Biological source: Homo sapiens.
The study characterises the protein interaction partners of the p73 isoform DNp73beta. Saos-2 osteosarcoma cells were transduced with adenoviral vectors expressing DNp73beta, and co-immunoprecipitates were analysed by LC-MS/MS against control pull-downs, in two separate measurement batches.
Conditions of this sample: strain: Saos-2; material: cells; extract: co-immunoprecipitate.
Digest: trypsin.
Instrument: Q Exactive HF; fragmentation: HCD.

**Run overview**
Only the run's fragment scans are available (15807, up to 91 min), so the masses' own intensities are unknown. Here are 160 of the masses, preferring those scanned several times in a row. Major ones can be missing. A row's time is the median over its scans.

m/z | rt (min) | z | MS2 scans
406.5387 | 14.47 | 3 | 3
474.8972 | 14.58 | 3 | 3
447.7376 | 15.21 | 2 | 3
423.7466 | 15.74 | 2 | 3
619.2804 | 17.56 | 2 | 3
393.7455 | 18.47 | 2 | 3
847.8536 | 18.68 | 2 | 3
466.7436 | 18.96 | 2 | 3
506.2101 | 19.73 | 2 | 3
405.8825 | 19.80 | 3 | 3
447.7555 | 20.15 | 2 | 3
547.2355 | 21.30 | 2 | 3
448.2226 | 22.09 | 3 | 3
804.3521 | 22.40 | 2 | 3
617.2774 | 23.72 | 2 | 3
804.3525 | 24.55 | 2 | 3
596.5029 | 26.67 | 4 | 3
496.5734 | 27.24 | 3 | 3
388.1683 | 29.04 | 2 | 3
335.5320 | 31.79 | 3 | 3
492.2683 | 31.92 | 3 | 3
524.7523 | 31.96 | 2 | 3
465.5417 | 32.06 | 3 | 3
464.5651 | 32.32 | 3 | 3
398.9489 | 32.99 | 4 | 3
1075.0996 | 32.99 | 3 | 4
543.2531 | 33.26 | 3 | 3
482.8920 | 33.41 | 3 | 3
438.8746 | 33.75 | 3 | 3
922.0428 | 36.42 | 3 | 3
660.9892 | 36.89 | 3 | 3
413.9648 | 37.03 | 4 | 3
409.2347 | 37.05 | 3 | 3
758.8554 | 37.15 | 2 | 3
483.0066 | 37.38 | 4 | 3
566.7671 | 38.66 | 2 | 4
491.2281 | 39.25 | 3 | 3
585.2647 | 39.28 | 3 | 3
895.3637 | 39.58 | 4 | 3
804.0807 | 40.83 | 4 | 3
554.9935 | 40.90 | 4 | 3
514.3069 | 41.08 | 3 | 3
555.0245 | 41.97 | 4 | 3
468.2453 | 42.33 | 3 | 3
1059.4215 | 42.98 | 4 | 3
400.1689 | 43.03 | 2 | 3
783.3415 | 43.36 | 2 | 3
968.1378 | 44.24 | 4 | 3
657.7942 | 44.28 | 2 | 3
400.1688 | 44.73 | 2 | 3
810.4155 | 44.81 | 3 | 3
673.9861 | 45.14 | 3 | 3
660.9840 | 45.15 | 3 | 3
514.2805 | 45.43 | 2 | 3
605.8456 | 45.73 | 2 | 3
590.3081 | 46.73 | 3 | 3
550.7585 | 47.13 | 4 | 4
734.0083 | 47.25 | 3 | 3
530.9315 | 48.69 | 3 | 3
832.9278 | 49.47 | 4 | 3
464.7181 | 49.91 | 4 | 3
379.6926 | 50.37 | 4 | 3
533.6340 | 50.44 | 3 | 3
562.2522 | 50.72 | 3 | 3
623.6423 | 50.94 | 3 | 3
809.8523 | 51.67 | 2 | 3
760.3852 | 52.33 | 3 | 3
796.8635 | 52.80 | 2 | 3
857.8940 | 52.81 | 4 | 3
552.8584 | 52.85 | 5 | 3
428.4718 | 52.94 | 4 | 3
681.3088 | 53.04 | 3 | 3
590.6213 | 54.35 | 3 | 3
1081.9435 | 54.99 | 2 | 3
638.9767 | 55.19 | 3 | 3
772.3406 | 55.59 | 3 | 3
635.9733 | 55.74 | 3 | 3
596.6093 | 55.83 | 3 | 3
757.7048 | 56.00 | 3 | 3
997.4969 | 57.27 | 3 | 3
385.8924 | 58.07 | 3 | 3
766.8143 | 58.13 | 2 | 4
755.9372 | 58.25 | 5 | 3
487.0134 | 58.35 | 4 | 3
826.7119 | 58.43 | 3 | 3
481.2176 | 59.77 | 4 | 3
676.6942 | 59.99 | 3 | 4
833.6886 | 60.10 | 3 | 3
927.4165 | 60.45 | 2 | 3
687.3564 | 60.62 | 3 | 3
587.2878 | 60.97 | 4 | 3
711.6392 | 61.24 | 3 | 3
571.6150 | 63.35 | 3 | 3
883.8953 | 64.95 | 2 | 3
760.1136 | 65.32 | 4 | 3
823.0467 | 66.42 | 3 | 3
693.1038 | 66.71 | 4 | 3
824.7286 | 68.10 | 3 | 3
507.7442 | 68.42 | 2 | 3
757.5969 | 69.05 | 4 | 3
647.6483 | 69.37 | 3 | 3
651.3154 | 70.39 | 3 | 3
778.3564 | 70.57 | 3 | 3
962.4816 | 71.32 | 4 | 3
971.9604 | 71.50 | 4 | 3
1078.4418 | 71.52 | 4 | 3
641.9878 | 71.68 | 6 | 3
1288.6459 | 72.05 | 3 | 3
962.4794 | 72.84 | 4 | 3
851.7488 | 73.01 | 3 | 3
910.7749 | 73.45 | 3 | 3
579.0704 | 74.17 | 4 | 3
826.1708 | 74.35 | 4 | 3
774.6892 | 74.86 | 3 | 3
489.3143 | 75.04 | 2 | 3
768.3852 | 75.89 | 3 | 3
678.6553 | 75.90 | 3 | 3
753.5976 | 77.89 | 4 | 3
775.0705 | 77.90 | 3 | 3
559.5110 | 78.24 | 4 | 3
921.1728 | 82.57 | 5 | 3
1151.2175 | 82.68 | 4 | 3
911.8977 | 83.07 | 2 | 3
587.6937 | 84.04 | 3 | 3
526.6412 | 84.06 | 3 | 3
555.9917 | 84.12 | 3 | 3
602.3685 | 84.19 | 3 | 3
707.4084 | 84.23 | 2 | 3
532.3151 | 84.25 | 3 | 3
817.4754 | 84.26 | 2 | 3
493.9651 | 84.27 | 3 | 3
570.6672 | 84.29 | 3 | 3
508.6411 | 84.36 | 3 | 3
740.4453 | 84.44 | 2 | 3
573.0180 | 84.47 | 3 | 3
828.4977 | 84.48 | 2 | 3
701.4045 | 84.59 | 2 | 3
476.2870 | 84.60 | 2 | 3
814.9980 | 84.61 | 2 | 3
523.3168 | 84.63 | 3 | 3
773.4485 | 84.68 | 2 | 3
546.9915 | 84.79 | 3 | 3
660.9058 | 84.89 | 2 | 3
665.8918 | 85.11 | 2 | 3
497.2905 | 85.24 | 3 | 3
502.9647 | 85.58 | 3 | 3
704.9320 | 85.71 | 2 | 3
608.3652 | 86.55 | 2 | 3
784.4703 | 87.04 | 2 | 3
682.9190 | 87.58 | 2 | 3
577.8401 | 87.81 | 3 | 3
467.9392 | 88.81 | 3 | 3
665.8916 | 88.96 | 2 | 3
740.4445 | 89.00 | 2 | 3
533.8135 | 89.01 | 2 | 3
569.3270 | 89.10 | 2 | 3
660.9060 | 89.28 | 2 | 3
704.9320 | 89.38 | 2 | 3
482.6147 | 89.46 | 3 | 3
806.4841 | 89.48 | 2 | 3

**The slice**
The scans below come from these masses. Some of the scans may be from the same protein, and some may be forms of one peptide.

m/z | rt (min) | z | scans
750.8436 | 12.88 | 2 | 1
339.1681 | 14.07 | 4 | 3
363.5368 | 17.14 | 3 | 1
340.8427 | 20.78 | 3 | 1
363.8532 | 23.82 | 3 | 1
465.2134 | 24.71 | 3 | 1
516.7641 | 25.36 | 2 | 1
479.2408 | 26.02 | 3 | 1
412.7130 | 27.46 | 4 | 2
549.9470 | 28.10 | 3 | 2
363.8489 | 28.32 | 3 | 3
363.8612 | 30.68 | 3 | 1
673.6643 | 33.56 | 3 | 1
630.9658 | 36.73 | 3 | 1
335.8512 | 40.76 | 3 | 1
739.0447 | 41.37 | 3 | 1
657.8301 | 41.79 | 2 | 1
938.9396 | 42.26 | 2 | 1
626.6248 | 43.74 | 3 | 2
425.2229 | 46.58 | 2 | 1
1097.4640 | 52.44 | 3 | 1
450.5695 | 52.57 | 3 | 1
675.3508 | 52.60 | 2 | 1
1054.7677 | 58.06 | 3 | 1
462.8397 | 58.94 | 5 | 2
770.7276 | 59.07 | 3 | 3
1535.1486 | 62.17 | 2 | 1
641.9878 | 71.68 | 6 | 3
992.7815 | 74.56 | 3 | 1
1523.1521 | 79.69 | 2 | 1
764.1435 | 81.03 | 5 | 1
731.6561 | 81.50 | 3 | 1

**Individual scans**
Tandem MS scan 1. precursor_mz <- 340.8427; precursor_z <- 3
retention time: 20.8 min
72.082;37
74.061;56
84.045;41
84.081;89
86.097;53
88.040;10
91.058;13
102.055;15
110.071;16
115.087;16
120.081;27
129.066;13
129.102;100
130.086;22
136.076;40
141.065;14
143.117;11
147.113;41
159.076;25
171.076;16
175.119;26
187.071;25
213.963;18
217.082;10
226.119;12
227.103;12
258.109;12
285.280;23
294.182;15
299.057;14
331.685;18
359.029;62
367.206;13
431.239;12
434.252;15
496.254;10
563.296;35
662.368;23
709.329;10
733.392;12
Peptide: TDAAVEMKR
Match confidence: high, 99%
From: Drebrin (DBN1, Q16643)
Explained peaks: y1 (175.12); y3 (434.25); y4 (563.30); y5 (662.37); y5(2+) (331.69); y6 (733.39); y6(2+) (367.21); b2 (217.08); a1 (74.06); int DAA (258.11); imm. V (72.08); imm. E-H2O (84.05); imm. K-NH3 (84.08); imm. D (88.04); imm. E (102.06)

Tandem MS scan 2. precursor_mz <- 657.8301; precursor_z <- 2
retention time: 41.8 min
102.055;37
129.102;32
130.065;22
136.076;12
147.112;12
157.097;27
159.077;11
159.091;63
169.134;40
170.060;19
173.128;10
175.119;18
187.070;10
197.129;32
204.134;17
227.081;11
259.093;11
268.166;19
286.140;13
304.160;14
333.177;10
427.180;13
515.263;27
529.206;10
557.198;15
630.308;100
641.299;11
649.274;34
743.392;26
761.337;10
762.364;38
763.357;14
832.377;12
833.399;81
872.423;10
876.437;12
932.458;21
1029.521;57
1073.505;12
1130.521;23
Peptide: VGEPVALSEEER
Match confidence: high, 99%
From: Splicing factor 3B subunit 2 (SF3B2, Q13435)
Explained peaks: y1 (175.12); y2 (304.16); y5 (649.27); y6 (762.36); y7 (833.40); y8 (932.46); y9 (1029.52); y9(2+) (515.26); b2 (157.10); b3 (286.14); a2 (129.10); int PVA (268.17); imm. E (102.06)

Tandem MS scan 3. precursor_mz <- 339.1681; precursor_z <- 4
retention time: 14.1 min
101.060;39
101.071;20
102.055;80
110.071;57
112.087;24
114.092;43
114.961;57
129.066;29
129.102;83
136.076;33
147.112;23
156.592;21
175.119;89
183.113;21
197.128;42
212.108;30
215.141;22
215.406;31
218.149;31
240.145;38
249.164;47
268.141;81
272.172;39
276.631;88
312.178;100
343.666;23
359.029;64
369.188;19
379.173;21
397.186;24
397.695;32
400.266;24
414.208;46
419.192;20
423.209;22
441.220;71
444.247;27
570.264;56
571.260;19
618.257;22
Peptide: EREQQIEEHR
Match confidence: fairly high, 90%
From: Drebrin (DBN1, Q16643)
Explained peaks: y1 (175.12); y2 (312.18); y2(2+) (156.59); y3 (441.22); y4 (570.26); y3-H2O (423.21); y3-H2O(2+) (212.11); y4-H2O(2+) (276.63); y6-NH3(2+) (397.70); b2-H2O (268.14); b3-H2O (397.19); a1 (102.06); int REQ (414.21); imm. Q (101.07); imm. H (110.07); imm. R-NH3 (112.09)

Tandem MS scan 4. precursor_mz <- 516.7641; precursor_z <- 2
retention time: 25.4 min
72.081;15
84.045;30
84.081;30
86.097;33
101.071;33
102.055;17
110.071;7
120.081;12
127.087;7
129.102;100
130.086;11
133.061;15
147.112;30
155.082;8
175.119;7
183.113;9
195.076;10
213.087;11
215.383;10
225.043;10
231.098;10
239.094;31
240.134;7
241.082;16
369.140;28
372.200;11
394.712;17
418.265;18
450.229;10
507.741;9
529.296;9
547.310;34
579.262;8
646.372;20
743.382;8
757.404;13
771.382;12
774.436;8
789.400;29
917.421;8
Peptide: EEQVEGTIK
Match confidence: high, 99%
From: Dystonin (DST, Q03001)
Explained peaks: y1 (147.11); y4 (418.27); y5 (547.31); y6 (646.37); y7 (774.44); y1-H2O (129.10); y1-NH3 (130.09); y5-H2O (529.30); y7-NH3 (757.40); b2-H2O (241.08); b3-H2O (369.14); a1 (102.06); a2 (231.10); imm. V (72.08); imm. E-H2O (84.05); imm. K-NH3 (84.08); imm. L/I (86.10); imm. Q (101.07)

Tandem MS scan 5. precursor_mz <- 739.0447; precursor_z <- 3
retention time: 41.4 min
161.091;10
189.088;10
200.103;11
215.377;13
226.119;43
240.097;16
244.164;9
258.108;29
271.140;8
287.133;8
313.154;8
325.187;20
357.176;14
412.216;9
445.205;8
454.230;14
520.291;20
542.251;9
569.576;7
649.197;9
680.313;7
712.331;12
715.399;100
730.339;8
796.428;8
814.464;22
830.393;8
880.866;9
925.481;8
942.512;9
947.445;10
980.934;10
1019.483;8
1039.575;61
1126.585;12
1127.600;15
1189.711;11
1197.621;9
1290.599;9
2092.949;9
Peptide: STSVSSQAAQAASPQVPATTTPK
Match confidence: fairly high, 90%
From: Dystonin (DST, Q03001)
Explained peaks: y2 (244.16); y7 (715.40); y8 (814.46); y9 (942.51); y10 (1039.58); y10(2+) (520.29); b2 (189.09); b10 (947.45); y9-NH3 (925.48); b3-H2O (258.11); b4-H2O (357.18); b8-H2O (730.34); a2 (161.09); int QA (200.10); int PQ (226.12); int QAA (271.14); int SQA (287.13); int PQV (325.19); int SPQV (412.22)

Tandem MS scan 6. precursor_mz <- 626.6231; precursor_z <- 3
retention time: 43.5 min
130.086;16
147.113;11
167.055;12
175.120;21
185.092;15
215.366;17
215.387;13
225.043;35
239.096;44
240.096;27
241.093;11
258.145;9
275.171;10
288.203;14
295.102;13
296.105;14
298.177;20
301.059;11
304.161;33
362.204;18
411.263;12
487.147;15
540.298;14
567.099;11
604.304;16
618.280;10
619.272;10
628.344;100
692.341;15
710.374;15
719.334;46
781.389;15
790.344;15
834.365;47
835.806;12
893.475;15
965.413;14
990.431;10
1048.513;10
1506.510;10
Peptide: SPLIESTANMDN[Deamidated]NQSQK
Match confidence: fairly high, 95%
From: Protein phosphatase 1 regulatory subunit 12A (PPP1R12A, O14974)
Explained peaks: y1 (147.11); y2 (275.17); y3 (362.20); y5 (604.30); y6 (719.33); y7 (834.37); b2 (185.09); b3 (298.18); b4 (411.26); b5 (540.30); y1-NH3 (130.09); y2-NH3 (258.15); b7-H2O (710.37)

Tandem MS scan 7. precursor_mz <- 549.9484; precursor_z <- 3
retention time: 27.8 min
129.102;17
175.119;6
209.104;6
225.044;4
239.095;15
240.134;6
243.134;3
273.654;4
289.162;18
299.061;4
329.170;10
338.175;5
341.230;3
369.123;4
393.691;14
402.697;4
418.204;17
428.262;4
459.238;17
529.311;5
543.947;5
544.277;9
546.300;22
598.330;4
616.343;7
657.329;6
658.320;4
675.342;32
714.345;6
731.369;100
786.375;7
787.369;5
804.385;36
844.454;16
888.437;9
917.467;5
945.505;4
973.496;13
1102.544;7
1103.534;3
Peptide: RLASTSDIEEKENR
Match confidence: high, 99%
From: Protein phosphatase 1 regulatory subunit 12A (PPP1R12A, O14974)
Explained peaks: y1 (175.12); y2 (289.16); y3 (418.20); y4 (546.30); y4(2+) (273.65); y5 (675.34); y5(2+) (338.18); y6 (804.39); y6(2+) (402.70); y7 (917.47); y7(2+) (459.24); b3 (341.23); b4 (428.26); b5 (529.31); b6 (616.34); b7 (731.37); b8 (844.45); b9 (973.50); b10 (1102.54); y5-H2O (657.33); y5-NH3 (658.32); y5-H2O(2+) (329.17); y6-H2O (786.38); y6-H2O(2+) (393.69); b6-H2O (598.33); b7-NH3 (714.35); a9 (945.51); precursor-H2O(3+) (543.95); precursor-NH3(3+) (544.28); int IE (243.13)

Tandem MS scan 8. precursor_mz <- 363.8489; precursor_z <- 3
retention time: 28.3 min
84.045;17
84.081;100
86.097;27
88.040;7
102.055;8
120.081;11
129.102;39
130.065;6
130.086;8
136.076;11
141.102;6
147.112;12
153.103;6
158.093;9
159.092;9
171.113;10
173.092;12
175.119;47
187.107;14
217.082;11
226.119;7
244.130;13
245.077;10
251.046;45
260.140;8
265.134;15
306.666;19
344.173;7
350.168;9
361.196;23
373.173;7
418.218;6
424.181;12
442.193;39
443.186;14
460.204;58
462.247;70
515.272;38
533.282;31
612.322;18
Peptide: KDESPATWR
Match confidence: high, 99%
From: Protein phosphatase 1 regulatory subunit 12A (PPP1R12A, O14974)
Explained peaks: y1 (175.12); y2 (361.20); y3 (462.25); y4 (533.28); b2 (244.13); b3 (373.17); b4 (460.20); y1-NH3 (158.09); y2-NH3 (344.17); y4-H2O (515.27); y5-H2O (612.32); y5-H2O(2+) (306.67); b2-H2O (226.12); b4-H2O (442.19); int AT (173.09); int ES (217.08); int DE (245.08); imm. E-H2O (84.05); imm. K-NH3 (84.08); imm. D (88.04); imm. E (102.06); imm. W (159.09)

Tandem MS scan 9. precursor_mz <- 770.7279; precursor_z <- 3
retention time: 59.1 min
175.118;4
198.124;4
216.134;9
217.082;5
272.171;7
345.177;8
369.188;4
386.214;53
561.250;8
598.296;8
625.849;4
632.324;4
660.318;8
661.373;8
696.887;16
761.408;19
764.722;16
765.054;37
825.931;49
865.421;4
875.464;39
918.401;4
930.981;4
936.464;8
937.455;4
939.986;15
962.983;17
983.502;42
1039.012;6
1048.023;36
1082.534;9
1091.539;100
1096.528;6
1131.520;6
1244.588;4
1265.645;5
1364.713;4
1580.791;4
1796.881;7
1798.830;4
Peptide: KSESEVEEAAAIIAQRPDNPR
Match confidence: high, 99%
From: Drebrin (DBN1, Q16643)
Explained peaks: y1 (175.12); y2 (272.17); y3 (386.21); y5 (598.30); y11(2+) (625.85); y12(2+) (661.37); y13(2+) (696.89); y14(2+) (761.41); y15(2+) (825.93); y16(2+) (875.46); y17(2+) (939.99); y18(2+) (983.50); y19(2+) (1048.02); y20(2+) (1091.54); b2 (216.13); b3 (345.18); b5 (561.25); b6 (660.32); b8 (918.40); b11 (1131.52); b12 (1244.59); b18(2+) (962.98); y3-NH3 (369.19); y7-NH3 (865.42); y8-NH3 (936.46); y17-H2O(2+) (930.98); y19-H2O(2+) (1039.01); y20-H2O(2+) (1082.53); b2-H2O (198.12); a6 (632.32); precursor-H2O(3+) (764.72); precursor-NH3(3+) (765.05); int SE (217.08)

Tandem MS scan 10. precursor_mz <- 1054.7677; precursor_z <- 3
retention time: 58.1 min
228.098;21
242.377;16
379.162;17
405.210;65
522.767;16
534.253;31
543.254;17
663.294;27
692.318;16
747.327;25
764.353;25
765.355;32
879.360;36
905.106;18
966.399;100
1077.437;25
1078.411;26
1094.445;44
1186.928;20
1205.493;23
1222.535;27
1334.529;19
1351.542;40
Peptide: STGVSFWTQDSDENEQEQQSDTEEGSNK
Match confidence: fairly high, 90%
From: Protein phosphatase 1 regulatory subunit 12A (PPP1R12A, O14974)
Explained peaks: y4 (405.21); y5 (534.25); y6 (663.29); y7 (764.35); y8 (879.36); y9 (966.40); y10 (1094.45); y11 (1222.54); y12 (1351.54); b7 (765.36); y7-NH3 (747.33); y10-NH3 (1077.44); y11-NH3 (1205.49); y12-NH3 (1334.53); b3-H2O (228.10)

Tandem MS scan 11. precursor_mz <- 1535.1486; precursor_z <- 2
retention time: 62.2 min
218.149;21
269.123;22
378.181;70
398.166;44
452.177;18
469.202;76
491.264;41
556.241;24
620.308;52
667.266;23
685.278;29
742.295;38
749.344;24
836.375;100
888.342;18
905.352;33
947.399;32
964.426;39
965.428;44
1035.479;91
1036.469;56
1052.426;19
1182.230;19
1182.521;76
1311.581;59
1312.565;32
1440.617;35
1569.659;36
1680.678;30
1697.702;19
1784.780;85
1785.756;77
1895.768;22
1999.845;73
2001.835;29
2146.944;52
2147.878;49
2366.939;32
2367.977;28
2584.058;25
Peptide: EGTQASEGYFSQSQEEEFAQSEELC[Carbamidomethyl]AK
Match confidence: high, 99%
From: Drebrin (DBN1, Q16643)
Explained peaks: y2 (218.15); y3 (378.18); y4 (491.26); y5 (620.31); y6 (749.34); y7 (836.38); y8 (964.43); y9 (1035.48); y11 (1311.58); y12 (1440.62); y13 (1569.66); y14 (1697.70); y15 (1784.78); y17 (1999.85); y18 (2146.94); y8-NH3 (947.40); y14-NH3 (1680.68); y16-NH3 (1895.77); b4-H2O (398.17); b5-H2O (469.20); b6-H2O (556.24); b7-H2O (685.28); b8-H2O (742.30); b9-H2O (905.35); b10-H2O (1052.43); y8 isotope (965.43)

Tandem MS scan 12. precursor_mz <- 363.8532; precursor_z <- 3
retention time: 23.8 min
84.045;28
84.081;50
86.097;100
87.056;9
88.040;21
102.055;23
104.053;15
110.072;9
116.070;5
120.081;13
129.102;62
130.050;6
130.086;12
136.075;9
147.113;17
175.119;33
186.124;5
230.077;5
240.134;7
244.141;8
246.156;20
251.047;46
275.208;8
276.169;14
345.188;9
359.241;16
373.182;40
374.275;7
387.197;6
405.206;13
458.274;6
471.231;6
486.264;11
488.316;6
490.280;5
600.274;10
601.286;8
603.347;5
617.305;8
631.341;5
Peptide: QRGEEMIAR
Match confidence: high, 99%
From: Dystonin (DST, Q03001)
Explained peaks: y1 (175.12); y2 (246.16); y3 (359.24); y4 (490.28); b4 (471.23); b5 (600.27); imm. E-H2O (84.05); imm. L/I (86.10); imm. E (102.06); imm. M (104.05)

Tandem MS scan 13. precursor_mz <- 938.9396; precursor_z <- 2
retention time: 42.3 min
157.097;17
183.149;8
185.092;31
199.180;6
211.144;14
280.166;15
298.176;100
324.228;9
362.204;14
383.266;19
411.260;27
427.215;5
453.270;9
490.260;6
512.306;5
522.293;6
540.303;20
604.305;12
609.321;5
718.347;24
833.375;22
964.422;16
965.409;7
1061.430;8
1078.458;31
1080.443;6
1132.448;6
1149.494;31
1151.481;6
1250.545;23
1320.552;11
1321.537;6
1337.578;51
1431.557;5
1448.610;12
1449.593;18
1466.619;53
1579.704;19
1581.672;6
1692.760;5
Against scan 6, this peptide measures about 0.98 Da lighter. Recurring here: that scan's b2, b3, b4, b5, y3 and y5. Moved by the same mass: that scan's y6 to 718.35, y7 to 833.38.
Peptide: SPLIESTANMDNNQSQK
Match confidence: high, 99%
From: Protein phosphatase 1 regulatory subunit 12A (PPP1R12A, O14974)
Explained peaks: y3 (362.20); y4 (490.26); y5 (604.31); y6 (718.35); y7 (833.38); y8 (964.42); y9 (1078.46); y10 (1149.49); y11 (1250.55); y12 (1337.58); y13 (1466.62); y14 (1579.70); b2 (185.09); b3 (298.18); b4 (411.26); b5 (540.30); y9-NH3 (1061.43); y12-NH3 (1320.55); y13-H2O (1448.61); y13-NH3 (1449.59); b3-H2O (280.17); b5-H2O (522.29); b6-H2O (609.32); a2 (157.10); a4 (383.27); a5 (512.31); int PL-CO (183.15); int PL (211.14); int PLI (324.23); int PLIE (453.27)

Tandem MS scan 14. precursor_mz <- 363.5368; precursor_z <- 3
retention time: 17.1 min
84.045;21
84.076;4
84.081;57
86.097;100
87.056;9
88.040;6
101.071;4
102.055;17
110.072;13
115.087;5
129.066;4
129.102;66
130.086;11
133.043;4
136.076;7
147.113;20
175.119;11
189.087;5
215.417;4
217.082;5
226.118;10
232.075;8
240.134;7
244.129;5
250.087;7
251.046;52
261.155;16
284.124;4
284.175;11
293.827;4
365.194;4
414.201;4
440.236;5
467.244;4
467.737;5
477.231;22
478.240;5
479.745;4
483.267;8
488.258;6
Peptide: IKEQISENK
Match confidence: high, 99%
From: Dystonin (DST, Q03001)
Explained peaks: y1 (147.11); y2 (261.16); y4 (477.23); y8(2+) (488.26); y1-H2O (129.10); y1-NH3 (130.09); y2-NH3 (244.13); y8-NH3(2+) (479.75); imm. E-H2O (84.05); imm. K-NH3 (84.08); imm. L/I (86.10); imm. N (87.06); imm. Q (101.07); imm. E (102.06)

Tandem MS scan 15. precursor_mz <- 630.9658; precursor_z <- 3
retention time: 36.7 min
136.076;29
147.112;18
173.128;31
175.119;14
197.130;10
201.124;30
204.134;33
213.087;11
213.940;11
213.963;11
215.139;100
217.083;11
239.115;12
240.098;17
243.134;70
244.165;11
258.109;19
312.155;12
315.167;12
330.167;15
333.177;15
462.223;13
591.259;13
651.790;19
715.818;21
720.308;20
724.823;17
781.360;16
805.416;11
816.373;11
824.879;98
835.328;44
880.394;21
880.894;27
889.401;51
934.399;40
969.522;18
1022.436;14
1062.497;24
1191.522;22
Peptide: IESLEQEKVDEEEEGK
Match confidence: high, 99%
From: Protein phosphatase 1 regulatory subunit 12A (PPP1R12A, O14974)
Explained peaks: y1 (147.11); y2 (204.13); y3 (333.18); y4 (462.22); y5 (591.26); y6 (720.31); y7 (835.33); y8 (934.40); y9 (1062.50); y10 (1191.52); y12(2+) (724.82); y13(2+) (781.36); y14(2+) (824.88); y15(2+) (889.40); b2 (243.13); b3 (330.17); y3-H2O (315.17); y11-NH3(2+) (651.79); y12-H2O(2+) (715.82); y14-NH3(2+) (816.37); y15-H2O(2+) (880.39); y15-NH3(2+) (880.89); b3-H2O (312.16); a2 (215.14); int SL-CO (173.13); int SL (201.12); int ES (217.08); int EQ-H2O (240.10); int EQ (258.11)

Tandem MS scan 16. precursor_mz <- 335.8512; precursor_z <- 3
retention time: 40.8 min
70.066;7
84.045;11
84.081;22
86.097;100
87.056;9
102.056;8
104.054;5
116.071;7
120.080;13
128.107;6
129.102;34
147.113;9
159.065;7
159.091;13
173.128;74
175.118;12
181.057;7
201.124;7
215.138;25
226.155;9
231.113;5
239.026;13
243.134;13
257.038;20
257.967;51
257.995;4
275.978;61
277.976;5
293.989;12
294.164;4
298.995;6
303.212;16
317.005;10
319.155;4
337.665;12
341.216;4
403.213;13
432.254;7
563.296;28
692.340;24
Peptide: SLLEMEKR
Match confidence: high, 99%
From: Protein phosphatase 1 regulatory subunit 12A (PPP1R12A, O14974)
Explained peaks: y1 (175.12); y2 (303.21); y3 (432.25); y4 (563.30); y5 (692.34); y6(2+) (403.21); b2 (201.12); y5-H2O(2+) (337.67); a2 (173.13); int LE-CO (215.14); int LE (243.13); imm. E-H2O (84.05); imm. K-NH3 (84.08); imm. L/I (86.10); imm. E (102.06); imm. M (104.05)

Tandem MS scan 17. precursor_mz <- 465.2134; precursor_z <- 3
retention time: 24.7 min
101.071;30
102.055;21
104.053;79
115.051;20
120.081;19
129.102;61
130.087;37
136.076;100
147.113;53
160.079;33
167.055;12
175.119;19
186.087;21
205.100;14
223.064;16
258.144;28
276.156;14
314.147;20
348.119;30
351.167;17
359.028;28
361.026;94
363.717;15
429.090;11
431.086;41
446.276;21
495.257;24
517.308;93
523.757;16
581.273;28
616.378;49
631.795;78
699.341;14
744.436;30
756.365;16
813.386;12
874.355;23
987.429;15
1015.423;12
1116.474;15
Peptide: MTDEERNELEK
Match confidence: high, 99%
From: Dystonin (DST, Q03001)
Explained peaks: y1 (147.11); y2 (276.16); y8(2+) (523.76); y9(2+) (581.27); y10(2+) (631.80); b3 (348.12); y1-H2O (129.10); y1-NH3 (130.09); y2-H2O (258.14); a2 (205.10); imm. E (102.06); imm. M (104.05)
Likely interfering peptide: ANQVATGIR, charge 2, m/z 465.26; its peaks: y1 (175.12); b2 (186.09); b3 (314.15); y5 (517.31); y6 (616.38); y7 (744.44)

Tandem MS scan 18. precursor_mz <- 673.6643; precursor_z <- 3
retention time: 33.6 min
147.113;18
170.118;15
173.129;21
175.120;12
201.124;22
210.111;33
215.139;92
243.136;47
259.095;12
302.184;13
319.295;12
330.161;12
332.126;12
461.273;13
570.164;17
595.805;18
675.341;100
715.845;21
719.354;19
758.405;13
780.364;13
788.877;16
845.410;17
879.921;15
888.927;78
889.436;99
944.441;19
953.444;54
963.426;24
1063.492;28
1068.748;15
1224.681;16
Against scan 15, this peptide measures about 128.10 Da heavier. Shared peaks include scan 15's b2, b3 and y1. Shifted by that mass, divided by the ion's charge: scan 15's y3 to 461.27 (y4 here), y5 to 719.35 (y6 here), y7 to 963.43 (y8 here), y12(2+) to 788.88 (y13(2+) here), y13(2+) to 845.41 (y14(2+) here).
Peptide: IESLEQEKVDEEEEGKK
Match confidence: high, 99%
From: Protein phosphatase 1 regulatory subunit 12A (PPP1R12A, O14974)
Explained peaks: y1 (147.11); y4 (461.27); y6 (719.35); y8 (963.43); y10(2+) (595.81); y13(2+) (788.88); y14(2+) (845.41); y15(2+) (888.93); y16(2+) (953.44); b2 (243.14); b3 (330.16); y12-NH3(2+) (715.85); y13-NH3(2+) (780.36); y15-H2O(2+) (879.92); y16-H2O(2+) (944.44); a2 (215.14); int SL-CO (173.13); int SL (201.12); int EE (259.10); y15(2+) isotope (889.44)

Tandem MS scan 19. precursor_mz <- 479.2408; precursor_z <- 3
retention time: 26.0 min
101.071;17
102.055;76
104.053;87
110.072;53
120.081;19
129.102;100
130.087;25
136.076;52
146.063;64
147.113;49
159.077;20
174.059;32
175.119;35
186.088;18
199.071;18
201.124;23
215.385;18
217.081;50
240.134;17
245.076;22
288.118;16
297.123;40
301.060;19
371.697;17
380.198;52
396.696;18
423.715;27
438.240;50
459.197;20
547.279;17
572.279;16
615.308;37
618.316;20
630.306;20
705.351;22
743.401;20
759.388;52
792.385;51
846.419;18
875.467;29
Peptide: QGQYLSPEEKEK
Match confidence: fairly high, 90%
From: Dystonin (DST, Q03001)
Explained peaks: y1 (147.11); y6 (759.39); y6(2+) (380.20); y7 (846.42); y7(2+) (423.72); b2 (186.09); y1-H2O (129.10); y1-NH3 (130.09); b4-H2O (459.20); b5-H2O (572.28); a1 (101.07); imm. E (102.06); imm. Y (136.08)
Likely interfering peptide: DETGELSSADEKR, charge 3, m/z 479.56; its peaks: y1 (175.12); b2 (245.08); y4 (547.28); y5 (618.32); y6 (705.35); y7 (792.39)

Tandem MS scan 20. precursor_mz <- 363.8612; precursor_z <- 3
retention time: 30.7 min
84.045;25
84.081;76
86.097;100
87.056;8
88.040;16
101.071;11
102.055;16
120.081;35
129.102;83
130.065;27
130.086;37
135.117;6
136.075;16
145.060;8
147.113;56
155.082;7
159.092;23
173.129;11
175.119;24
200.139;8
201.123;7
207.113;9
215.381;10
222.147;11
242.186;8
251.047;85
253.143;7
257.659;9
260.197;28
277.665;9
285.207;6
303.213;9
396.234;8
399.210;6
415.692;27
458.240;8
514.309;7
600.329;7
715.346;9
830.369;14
Peptide: RKWEDDLK
Match confidence: high, 99%
From: Protein phosphatase 1 regulatory subunit 12A (PPP1R12A, O14974)
Explained peaks: y1 (147.11); y2 (260.20); b2 (285.21); b4 (600.33); b5 (715.35); b6 (830.37); b6(2+) (415.69); y1-H2O (129.10); y1-NH3 (130.09); y2-H2O (242.19); y7-H2O(2+) (458.24); imm. E-H2O (84.05); imm. K-NH3 (84.08); imm. L/I (86.10); imm. D (88.04); imm. E (102.06); imm. W (159.09)

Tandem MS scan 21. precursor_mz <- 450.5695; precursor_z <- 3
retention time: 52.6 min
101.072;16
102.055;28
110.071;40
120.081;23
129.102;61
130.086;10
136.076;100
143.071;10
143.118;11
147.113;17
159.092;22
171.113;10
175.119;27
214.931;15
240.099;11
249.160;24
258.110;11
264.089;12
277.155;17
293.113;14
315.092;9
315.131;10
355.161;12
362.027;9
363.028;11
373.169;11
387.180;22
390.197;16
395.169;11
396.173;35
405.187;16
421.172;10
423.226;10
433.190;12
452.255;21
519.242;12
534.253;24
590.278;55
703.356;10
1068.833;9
Peptide: LYEQILAENEK
Match confidence: high, 99%
From: Protein phosphatase 1 regulatory subunit 12A (PPP1R12A, O14974)
Explained peaks: y1 (147.11); y3 (390.20); y4 (519.24); y5 (590.28); y6 (703.36); b2 (277.16); b4 (534.25); y1-H2O (129.10); y1-NH3 (130.09); y3-NH3 (373.17); a2 (249.16); int AEN (315.13); int YEQ (421.17); imm. Q (101.07); imm. E (102.06); imm. Y (136.08)

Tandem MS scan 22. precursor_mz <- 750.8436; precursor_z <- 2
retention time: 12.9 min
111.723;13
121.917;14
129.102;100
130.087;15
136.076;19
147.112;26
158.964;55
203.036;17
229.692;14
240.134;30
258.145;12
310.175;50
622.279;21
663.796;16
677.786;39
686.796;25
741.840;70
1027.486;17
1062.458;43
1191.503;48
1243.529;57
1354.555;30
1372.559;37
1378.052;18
Peptide: KESETSREDEYK
Match confidence: high, 99%
From: Protein phosphatase 1 regulatory subunit 12A (PPP1R12A, O14974)
Explained peaks: y1 (147.11); y2 (310.18); y8 (1027.49); y10 (1243.53); y10(2+) (622.28); y11(2+) (686.80); b2 (258.15); b9 (1062.46); b10 (1191.50); b11 (1354.56); b11(2+) (677.79); y1-H2O (129.10); y1-NH3 (130.09); b2-H2O (240.13); precursor-H2O(2+) (741.84); imm. Y (136.08)

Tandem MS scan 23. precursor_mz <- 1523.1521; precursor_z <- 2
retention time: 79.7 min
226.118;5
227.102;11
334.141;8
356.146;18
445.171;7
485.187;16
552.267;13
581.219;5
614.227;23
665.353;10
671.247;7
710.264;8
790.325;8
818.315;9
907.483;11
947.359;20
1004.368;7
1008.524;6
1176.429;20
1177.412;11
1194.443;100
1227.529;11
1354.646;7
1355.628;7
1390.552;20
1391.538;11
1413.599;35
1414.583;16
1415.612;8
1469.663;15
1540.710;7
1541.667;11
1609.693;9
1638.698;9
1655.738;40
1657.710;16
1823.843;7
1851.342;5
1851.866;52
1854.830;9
Peptide: NKPPEIDITC[Carbamidomethyl]WDADPVPEEEEGFEGGD
Match confidence: fairly high, 90%
From: Drebrin (DBN1, Q16643)
Explained peaks: y6 (581.22); y7 (710.26); y11 (1194.44); y13 (1390.55); b8 (907.48); b9 (1008.52); b11 (1354.65); b12 (1469.66); b13 (1540.71); b14 (1655.74); b16 (1851.87); y11-H2O (1176.43); b2-NH3 (226.12); b14-NH3 (1638.70); int PE (227.10); int EGF (334.14); int PEE (356.15); int PEEE (485.19); int PPEID (552.27); int PEEEE (614.23); int PPEIDI (665.35); int PEEEEG (671.25)

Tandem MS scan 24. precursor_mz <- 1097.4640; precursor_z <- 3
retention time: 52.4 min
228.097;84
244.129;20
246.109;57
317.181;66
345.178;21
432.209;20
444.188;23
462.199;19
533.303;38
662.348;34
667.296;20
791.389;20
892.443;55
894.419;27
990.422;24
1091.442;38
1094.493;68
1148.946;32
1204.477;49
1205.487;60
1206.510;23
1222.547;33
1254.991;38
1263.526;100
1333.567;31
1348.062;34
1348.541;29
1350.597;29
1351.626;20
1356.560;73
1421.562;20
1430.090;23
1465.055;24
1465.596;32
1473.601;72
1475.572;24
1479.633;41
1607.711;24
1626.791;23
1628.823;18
Relative to scan 10, this peptide measures about 128.09 Da heavier. Moved by the same mass: scan 10's y4 to 533.30 (y5 here), y5 to 662.35 (y6 here), y6 to 791.39 (y7 here), y7 to 892.44 (y8 here), y9 to 1094.49 (y10 here).
Peptide: STGVSFWTQDSDENEQEQQSDTEEGSNKK
Match confidence: high, 99%
From: Protein phosphatase 1 regulatory subunit 12A (PPP1R12A, O14974)
Explained peaks: y5 (533.30); y6 (662.35); y7 (791.39); y8 (892.44); y10 (1094.49); y11 (1222.55); y12 (1350.60); y13 (1479.63); y14 (1607.71); y17(2+) (990.42); y19(2+) (1091.44); y20(2+) (1148.95); y22(2+) (1263.53); y23(2+) (1356.56); y24(2+) (1430.09); y25(2+) (1473.60); b3 (246.11); b4 (345.18); b5 (432.21); y12-NH3 (1333.57); y12-NH3(2+) (667.30); y21-NH3(2+) (1204.48); y22-NH3(2+) (1254.99); y23-NH3(2+) (1348.06); y24-NH3(2+) (1421.56); b3-H2O (228.10); a4 (317.18); int GVS (244.13)

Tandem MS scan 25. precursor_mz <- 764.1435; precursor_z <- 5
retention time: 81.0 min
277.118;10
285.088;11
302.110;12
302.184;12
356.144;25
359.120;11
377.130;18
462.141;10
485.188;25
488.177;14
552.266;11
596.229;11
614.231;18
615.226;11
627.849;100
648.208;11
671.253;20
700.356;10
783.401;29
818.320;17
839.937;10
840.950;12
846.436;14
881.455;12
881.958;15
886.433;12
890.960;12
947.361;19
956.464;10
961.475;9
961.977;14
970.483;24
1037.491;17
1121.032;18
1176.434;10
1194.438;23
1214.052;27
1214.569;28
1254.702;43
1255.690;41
Peptide: APPPVFYNKPPEIDITC[Carbamidomethyl]WDADPVPEEEEGFEGGD
Match confidence: low, 60%
Close rivals: anything else (low, 40%)
From: Drebrin (DBN1, Q16643), if the peptide is right
Explained peaks: y4 (377.13); y11 (1194.44); b8 (886.43); b14(2+) (783.40); b15(2+) (839.94); b17(2+) (970.48); b19(2+) (1121.03); b21(2+) (1214.05); y4-H2O (359.12); y11-H2O (1176.43); b16-H2O(2+) (881.46); b16-NH3(2+) (881.96); b17-H2O(2+) (961.48); b17-NH3(2+) (961.98); int PEE (356.14); int C[Carbamidomethyl]WD (462.14); int PEEE (485.19); int WDAD (488.18); int PPEID (552.27); int PEEEE (614.23); int PEEEEG (671.25)

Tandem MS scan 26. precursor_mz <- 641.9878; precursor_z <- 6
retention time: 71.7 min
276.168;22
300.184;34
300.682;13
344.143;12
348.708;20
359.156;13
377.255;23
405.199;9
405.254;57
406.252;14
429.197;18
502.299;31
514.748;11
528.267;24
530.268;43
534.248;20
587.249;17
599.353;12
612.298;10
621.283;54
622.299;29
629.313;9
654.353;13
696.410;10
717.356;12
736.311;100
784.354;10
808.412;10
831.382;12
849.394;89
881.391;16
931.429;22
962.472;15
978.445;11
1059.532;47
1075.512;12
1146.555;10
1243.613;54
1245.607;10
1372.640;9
Peptide: ALDEVTSSQPPPLPPPPPPAQETQEPSPILDSEETR
Match confidence: fairly high, 90%
From: Drebrin (DBN1, Q16643)
Explained peaks: y2 (276.17); y4 (534.25); y5 (621.28); y6 (736.31); y7 (849.39); y8 (962.47); y9 (1059.53); y9(2+) (530.27); y10 (1146.56); y11 (1243.61); y12 (1372.64); b4 (429.20); b5 (528.27); b6 (629.31); b9 (931.43); y7-H2O (831.38); int DEV (344.14); int QET (359.16); int PPPLP (502.30); int PPPLPP (599.35)

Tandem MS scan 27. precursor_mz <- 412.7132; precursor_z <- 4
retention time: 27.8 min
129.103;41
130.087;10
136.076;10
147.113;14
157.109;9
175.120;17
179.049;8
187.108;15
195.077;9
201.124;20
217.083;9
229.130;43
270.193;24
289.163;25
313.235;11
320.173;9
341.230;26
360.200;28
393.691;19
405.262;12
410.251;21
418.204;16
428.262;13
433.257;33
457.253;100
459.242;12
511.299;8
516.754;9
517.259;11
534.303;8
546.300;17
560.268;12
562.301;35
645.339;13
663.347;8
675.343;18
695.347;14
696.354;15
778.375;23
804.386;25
The same neutral mass as scan 7, in a different charge state and at about the same time. Recurring here: that scan's b4, y1, y2, y3, y4, y5, y6 and y7(2+).
Peptide: RLASTSDIEEKENR
Match confidence: high, 99%
From: Protein phosphatase 1 regulatory subunit 12A (PPP1R12A, O14974)
Explained peaks: y1 (175.12); y2 (289.16); y3 (418.20); y4 (546.30); y5 (675.34); y6 (804.39); y7(2+) (459.24); y8(2+) (516.75); y9(2+) (560.27); b2 (270.19); b3 (341.23); b4 (428.26); y1-H2O (157.11); y6-H2O(2+) (393.69); b4-H2O (410.25); b5-H2O (511.30); a3 (313.24); y8(2+) isotope (517.26)
Likely interfering peptide: RYIETDPANR, charge 3, m/z 412.21; its peaks: b2 (320.17); y3 (360.20); b3 (433.26); y4 (457.25); b4 (562.30); b5 (663.35); b6 (778.38)

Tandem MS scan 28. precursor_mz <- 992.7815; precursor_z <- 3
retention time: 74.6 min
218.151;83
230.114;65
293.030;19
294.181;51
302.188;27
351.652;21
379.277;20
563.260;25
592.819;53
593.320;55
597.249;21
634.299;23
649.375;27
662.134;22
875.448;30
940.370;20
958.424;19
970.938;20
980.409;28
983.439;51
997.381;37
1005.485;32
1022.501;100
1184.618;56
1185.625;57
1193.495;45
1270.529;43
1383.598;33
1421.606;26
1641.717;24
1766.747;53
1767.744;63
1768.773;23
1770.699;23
Peptide: AEEHEESQGPVGMETETINQQLNMFK
Match confidence: low, 60%
Close rivals: anything else (low, 40%)
From: Dystonin (DST, Q03001), if the peptide is right
Explained peaks: y2 (294.18); y8 (1022.50); b8 (940.37); b9 (997.38); b11 (1193.50); b11(2+) (597.25); y8-NH3 (1005.49)

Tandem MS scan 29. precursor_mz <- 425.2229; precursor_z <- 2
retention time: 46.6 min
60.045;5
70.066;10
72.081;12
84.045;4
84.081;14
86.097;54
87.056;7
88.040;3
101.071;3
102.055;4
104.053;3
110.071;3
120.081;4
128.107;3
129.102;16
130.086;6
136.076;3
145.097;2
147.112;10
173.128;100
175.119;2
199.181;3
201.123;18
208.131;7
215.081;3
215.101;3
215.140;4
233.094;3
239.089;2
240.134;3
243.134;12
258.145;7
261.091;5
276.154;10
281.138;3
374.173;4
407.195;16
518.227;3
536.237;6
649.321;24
Relative to scan 16, this peptide measures about 156.10 Da lighter. Shared peaks include scan 16's b2. Moved by the same mass: that scan's y2 to 147.11 (y1 here), y3 to 276.15 (y2 here), y4 to 407.20 (y3 here), y5 to 536.24 (y4 here).
Peptide: SLLEMEK
Match confidence: high, 99%
From: Protein phosphatase 1 regulatory subunit 12A (PPP1R12A, O14974)
Explained peaks: y1 (147.11); y2 (276.15); y3 (407.20); y4 (536.24); y5 (649.32); b2 (201.12); y1-H2O (129.10); y1-NH3 (130.09); y2-H2O (258.15); y4-H2O (518.23); a1 (60.05); a2 (173.13); int LE-CO (215.14); int EM-CO (233.09); int LE (243.13); int EM (261.09); int LEM (374.17); imm. E-H2O (84.05); imm. K-NH3 (84.08); imm. L/I (86.10); imm. E (102.06); imm. M (104.05)

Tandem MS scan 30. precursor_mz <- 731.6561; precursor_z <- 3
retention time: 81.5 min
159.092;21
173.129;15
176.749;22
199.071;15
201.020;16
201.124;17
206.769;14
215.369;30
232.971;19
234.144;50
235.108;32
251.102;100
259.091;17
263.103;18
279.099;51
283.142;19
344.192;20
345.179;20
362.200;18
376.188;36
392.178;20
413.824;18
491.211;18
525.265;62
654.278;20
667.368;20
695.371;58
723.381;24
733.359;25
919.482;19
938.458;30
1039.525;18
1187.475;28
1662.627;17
Peptide: DYLDFLDDEEDQGIYQSK
Match confidence: fairly high, 90%
From: DNA replication licensing factor MCM3 (MCM3, P25205)
Explained peaks: y2 (234.14); y3 (362.20); y4 (525.27); y6 (695.37); y8 (938.46); b2 (279.10); b3 (392.18); b5 (654.28); y3-H2O (344.19); y3-NH3 (345.18); a2 (251.10); int DF-CO (235.11); int EE (259.09); int DF (263.10); int LDF (376.19); int DFLD (491.21)

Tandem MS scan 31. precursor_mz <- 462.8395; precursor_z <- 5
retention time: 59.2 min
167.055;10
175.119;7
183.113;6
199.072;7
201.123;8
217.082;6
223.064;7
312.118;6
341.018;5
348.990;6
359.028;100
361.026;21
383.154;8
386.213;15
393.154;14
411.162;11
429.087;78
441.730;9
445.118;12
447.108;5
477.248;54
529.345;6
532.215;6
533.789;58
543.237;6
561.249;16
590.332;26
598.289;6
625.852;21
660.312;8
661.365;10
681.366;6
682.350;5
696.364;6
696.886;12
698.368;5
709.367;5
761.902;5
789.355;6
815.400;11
The same neutral mass as scan 9, in a different charge state and at about the same time. The peaks in common include that scan's b5, b6, y1, y3, y5, y11(2+), y12(2+) and y13(2+).
Peptide: KSESEVEEAAAIIAQRPDNPR
Match confidence: high, 99%
From: Drebrin (DBN1, Q16643)
Explained peaks: y1 (175.12); y3 (386.21); y5 (598.29); y7(2+) (441.73); y8(2+) (477.25); y9(2+) (533.79); y10(2+) (590.33); y11(2+) (625.85); y12(2+) (661.37); y13(2+) (696.89); b5 (561.25); b6 (660.31); b7 (789.36); b5-H2O (543.24); int SE-H2O (199.07); int SE (217.08)

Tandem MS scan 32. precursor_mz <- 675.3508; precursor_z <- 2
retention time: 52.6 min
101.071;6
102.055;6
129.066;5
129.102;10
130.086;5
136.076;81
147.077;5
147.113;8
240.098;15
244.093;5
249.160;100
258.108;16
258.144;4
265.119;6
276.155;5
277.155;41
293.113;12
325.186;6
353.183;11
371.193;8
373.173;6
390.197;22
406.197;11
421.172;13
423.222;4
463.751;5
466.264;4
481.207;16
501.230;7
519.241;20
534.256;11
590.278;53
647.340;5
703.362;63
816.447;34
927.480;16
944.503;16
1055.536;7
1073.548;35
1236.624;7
Same neutral mass as scan 21, in a different charge state and at about the same time. Recurring here: that scan's b2, b4, y1, y3, y4, y5 and y6.
Peptide: LYEQILAENEK
Match confidence: high, 99%
From: Protein phosphatase 1 regulatory subunit 12A (PPP1R12A, O14974)
Explained peaks: y1 (147.11); y2 (276.16); y3 (390.20); y4 (519.24); y5 (590.28); y6 (703.36); y7 (816.45); y8 (944.50); y9 (1073.55); b2 (277.16); b3 (406.20); b4 (534.26); b5 (647.34); y1-H2O (129.10); y1-NH3 (130.09); y2-H2O (258.14); y3-NH3 (373.17); y4-H2O (501.23); y8-NH3 (927.48); y8-H2O(2+) (463.75); y9-H2O (1055.54); a2 (249.16); int EQ-H2O (240.10); int EN (244.09); int EQ (258.11); int YE-CO (265.12); int YE (293.11); int EQI-H2O (353.18); int EQI (371.19); int YEQ (421.17); imm. Q (101.07); imm. E (102.06); imm. Y (136.08)

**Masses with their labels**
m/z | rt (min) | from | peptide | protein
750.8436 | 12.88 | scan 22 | KESETSREDEYK | PPP1R12A
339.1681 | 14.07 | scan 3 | EREQQIEEHR | DBN1
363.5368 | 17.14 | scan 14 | IKEQISENK | DST
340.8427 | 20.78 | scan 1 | TDAAVEMKR | DBN1
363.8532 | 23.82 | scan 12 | QRGEEMIAR | DST
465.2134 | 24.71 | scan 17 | MTDEERNELEK | DST
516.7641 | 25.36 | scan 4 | EEQVEGTIK | DST
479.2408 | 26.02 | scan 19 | QGQYLSPEEKEK | DST
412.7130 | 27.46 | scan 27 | RLASTSDIEEKENR | PPP1R12A
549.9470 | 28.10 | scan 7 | RLASTSDIEEKENR | PPP1R12A
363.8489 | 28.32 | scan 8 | KDESPATWR | PPP1R12A
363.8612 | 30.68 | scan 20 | RKWEDDLK | PPP1R12A
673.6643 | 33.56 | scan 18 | IESLEQEKVDEEEEGKK | PPP1R12A
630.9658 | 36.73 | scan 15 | IESLEQEKVDEEEEGK | PPP1R12A
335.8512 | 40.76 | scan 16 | SLLEMEKR | PPP1R12A
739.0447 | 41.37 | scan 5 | STSVSSQAAQAASPQVPATTTPK | DST
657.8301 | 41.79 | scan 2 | VGEPVALSEEER | SF3B2
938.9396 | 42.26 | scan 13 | SPLIESTANMDNNQSQK | PPP1R12A
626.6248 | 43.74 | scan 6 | SPLIESTANMDN[Deamidated]NQSQK | PPP1R12A
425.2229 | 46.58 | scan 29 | SLLEMEK | PPP1R12A
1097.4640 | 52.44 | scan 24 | STGVSFWTQDSDENEQEQQSDTEEGSNKK | PPP1R12A
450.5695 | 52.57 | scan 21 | LYEQILAENEK | PPP1R12A
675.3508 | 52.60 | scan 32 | LYEQILAENEK | PPP1R12A
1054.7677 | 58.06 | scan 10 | STGVSFWTQDSDENEQEQQSDTEEGSNK | PPP1R12A
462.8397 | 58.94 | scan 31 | KSESEVEEAAAIIAQRPDNPR | DBN1
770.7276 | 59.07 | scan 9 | KSESEVEEAAAIIAQRPDNPR | DBN1
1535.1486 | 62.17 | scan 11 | EGTQASEGYFSQSQEEEFAQSEELC[Carbamidomethyl]AK | DBN1
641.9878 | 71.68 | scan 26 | ALDEVTSSQPPPLPPPPPPAQETQEPSPILDSEETR | DBN1
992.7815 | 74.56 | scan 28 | AEEHEESQGPVGMETETINQQLNMFK (uncertain) | DST, if the peptide is right
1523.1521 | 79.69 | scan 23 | NKPPEIDITC[Carbamidomethyl]WDADPVPEEEEGFEGGD | DBN1
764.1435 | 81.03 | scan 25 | APPPVFYNKPPEIDITC[Carbamidomethyl]WDADPVPEEEEGFEGGD (uncertain) | DBN1, if the peptide is right
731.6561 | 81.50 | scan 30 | DYLDFLDDEEDQGIYQSK | MCM3

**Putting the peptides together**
- Scans 1, 3, 9, 11, 23, 26 and 31: 6 peptides of Drebrin (DBN1, Q16643). These scans cover residues 166-174, 227-236, 271-291, 355-390, 589-615 and 623-649 of its 649 residues. Scan 25 may belong here too.
- Scans 4, 5, 12, 14, 17 and 19: 6 peptides of Dystonin (DST, Q03001). These scans cover residues 1506-1516, 3881-3892, 5273-5281, 6081-6089, 6107-6115 and 7420-7442 of its 7570 residues. Scan 28 may belong here too.
- Scans 6, 7, 8, 10, 13, 15, 16, 18, 20, 21, 22, 24, 27, 29 and 32: 12 peptides of Protein phosphatase 1 regulatory subunit 12A (PPP1R12A, O14974). These scans cover residues 299-315, 334-350, 429-437, 504-517, 531-538, 744-755, 852-880, 935-945 and 978-985 of its 1030 residues.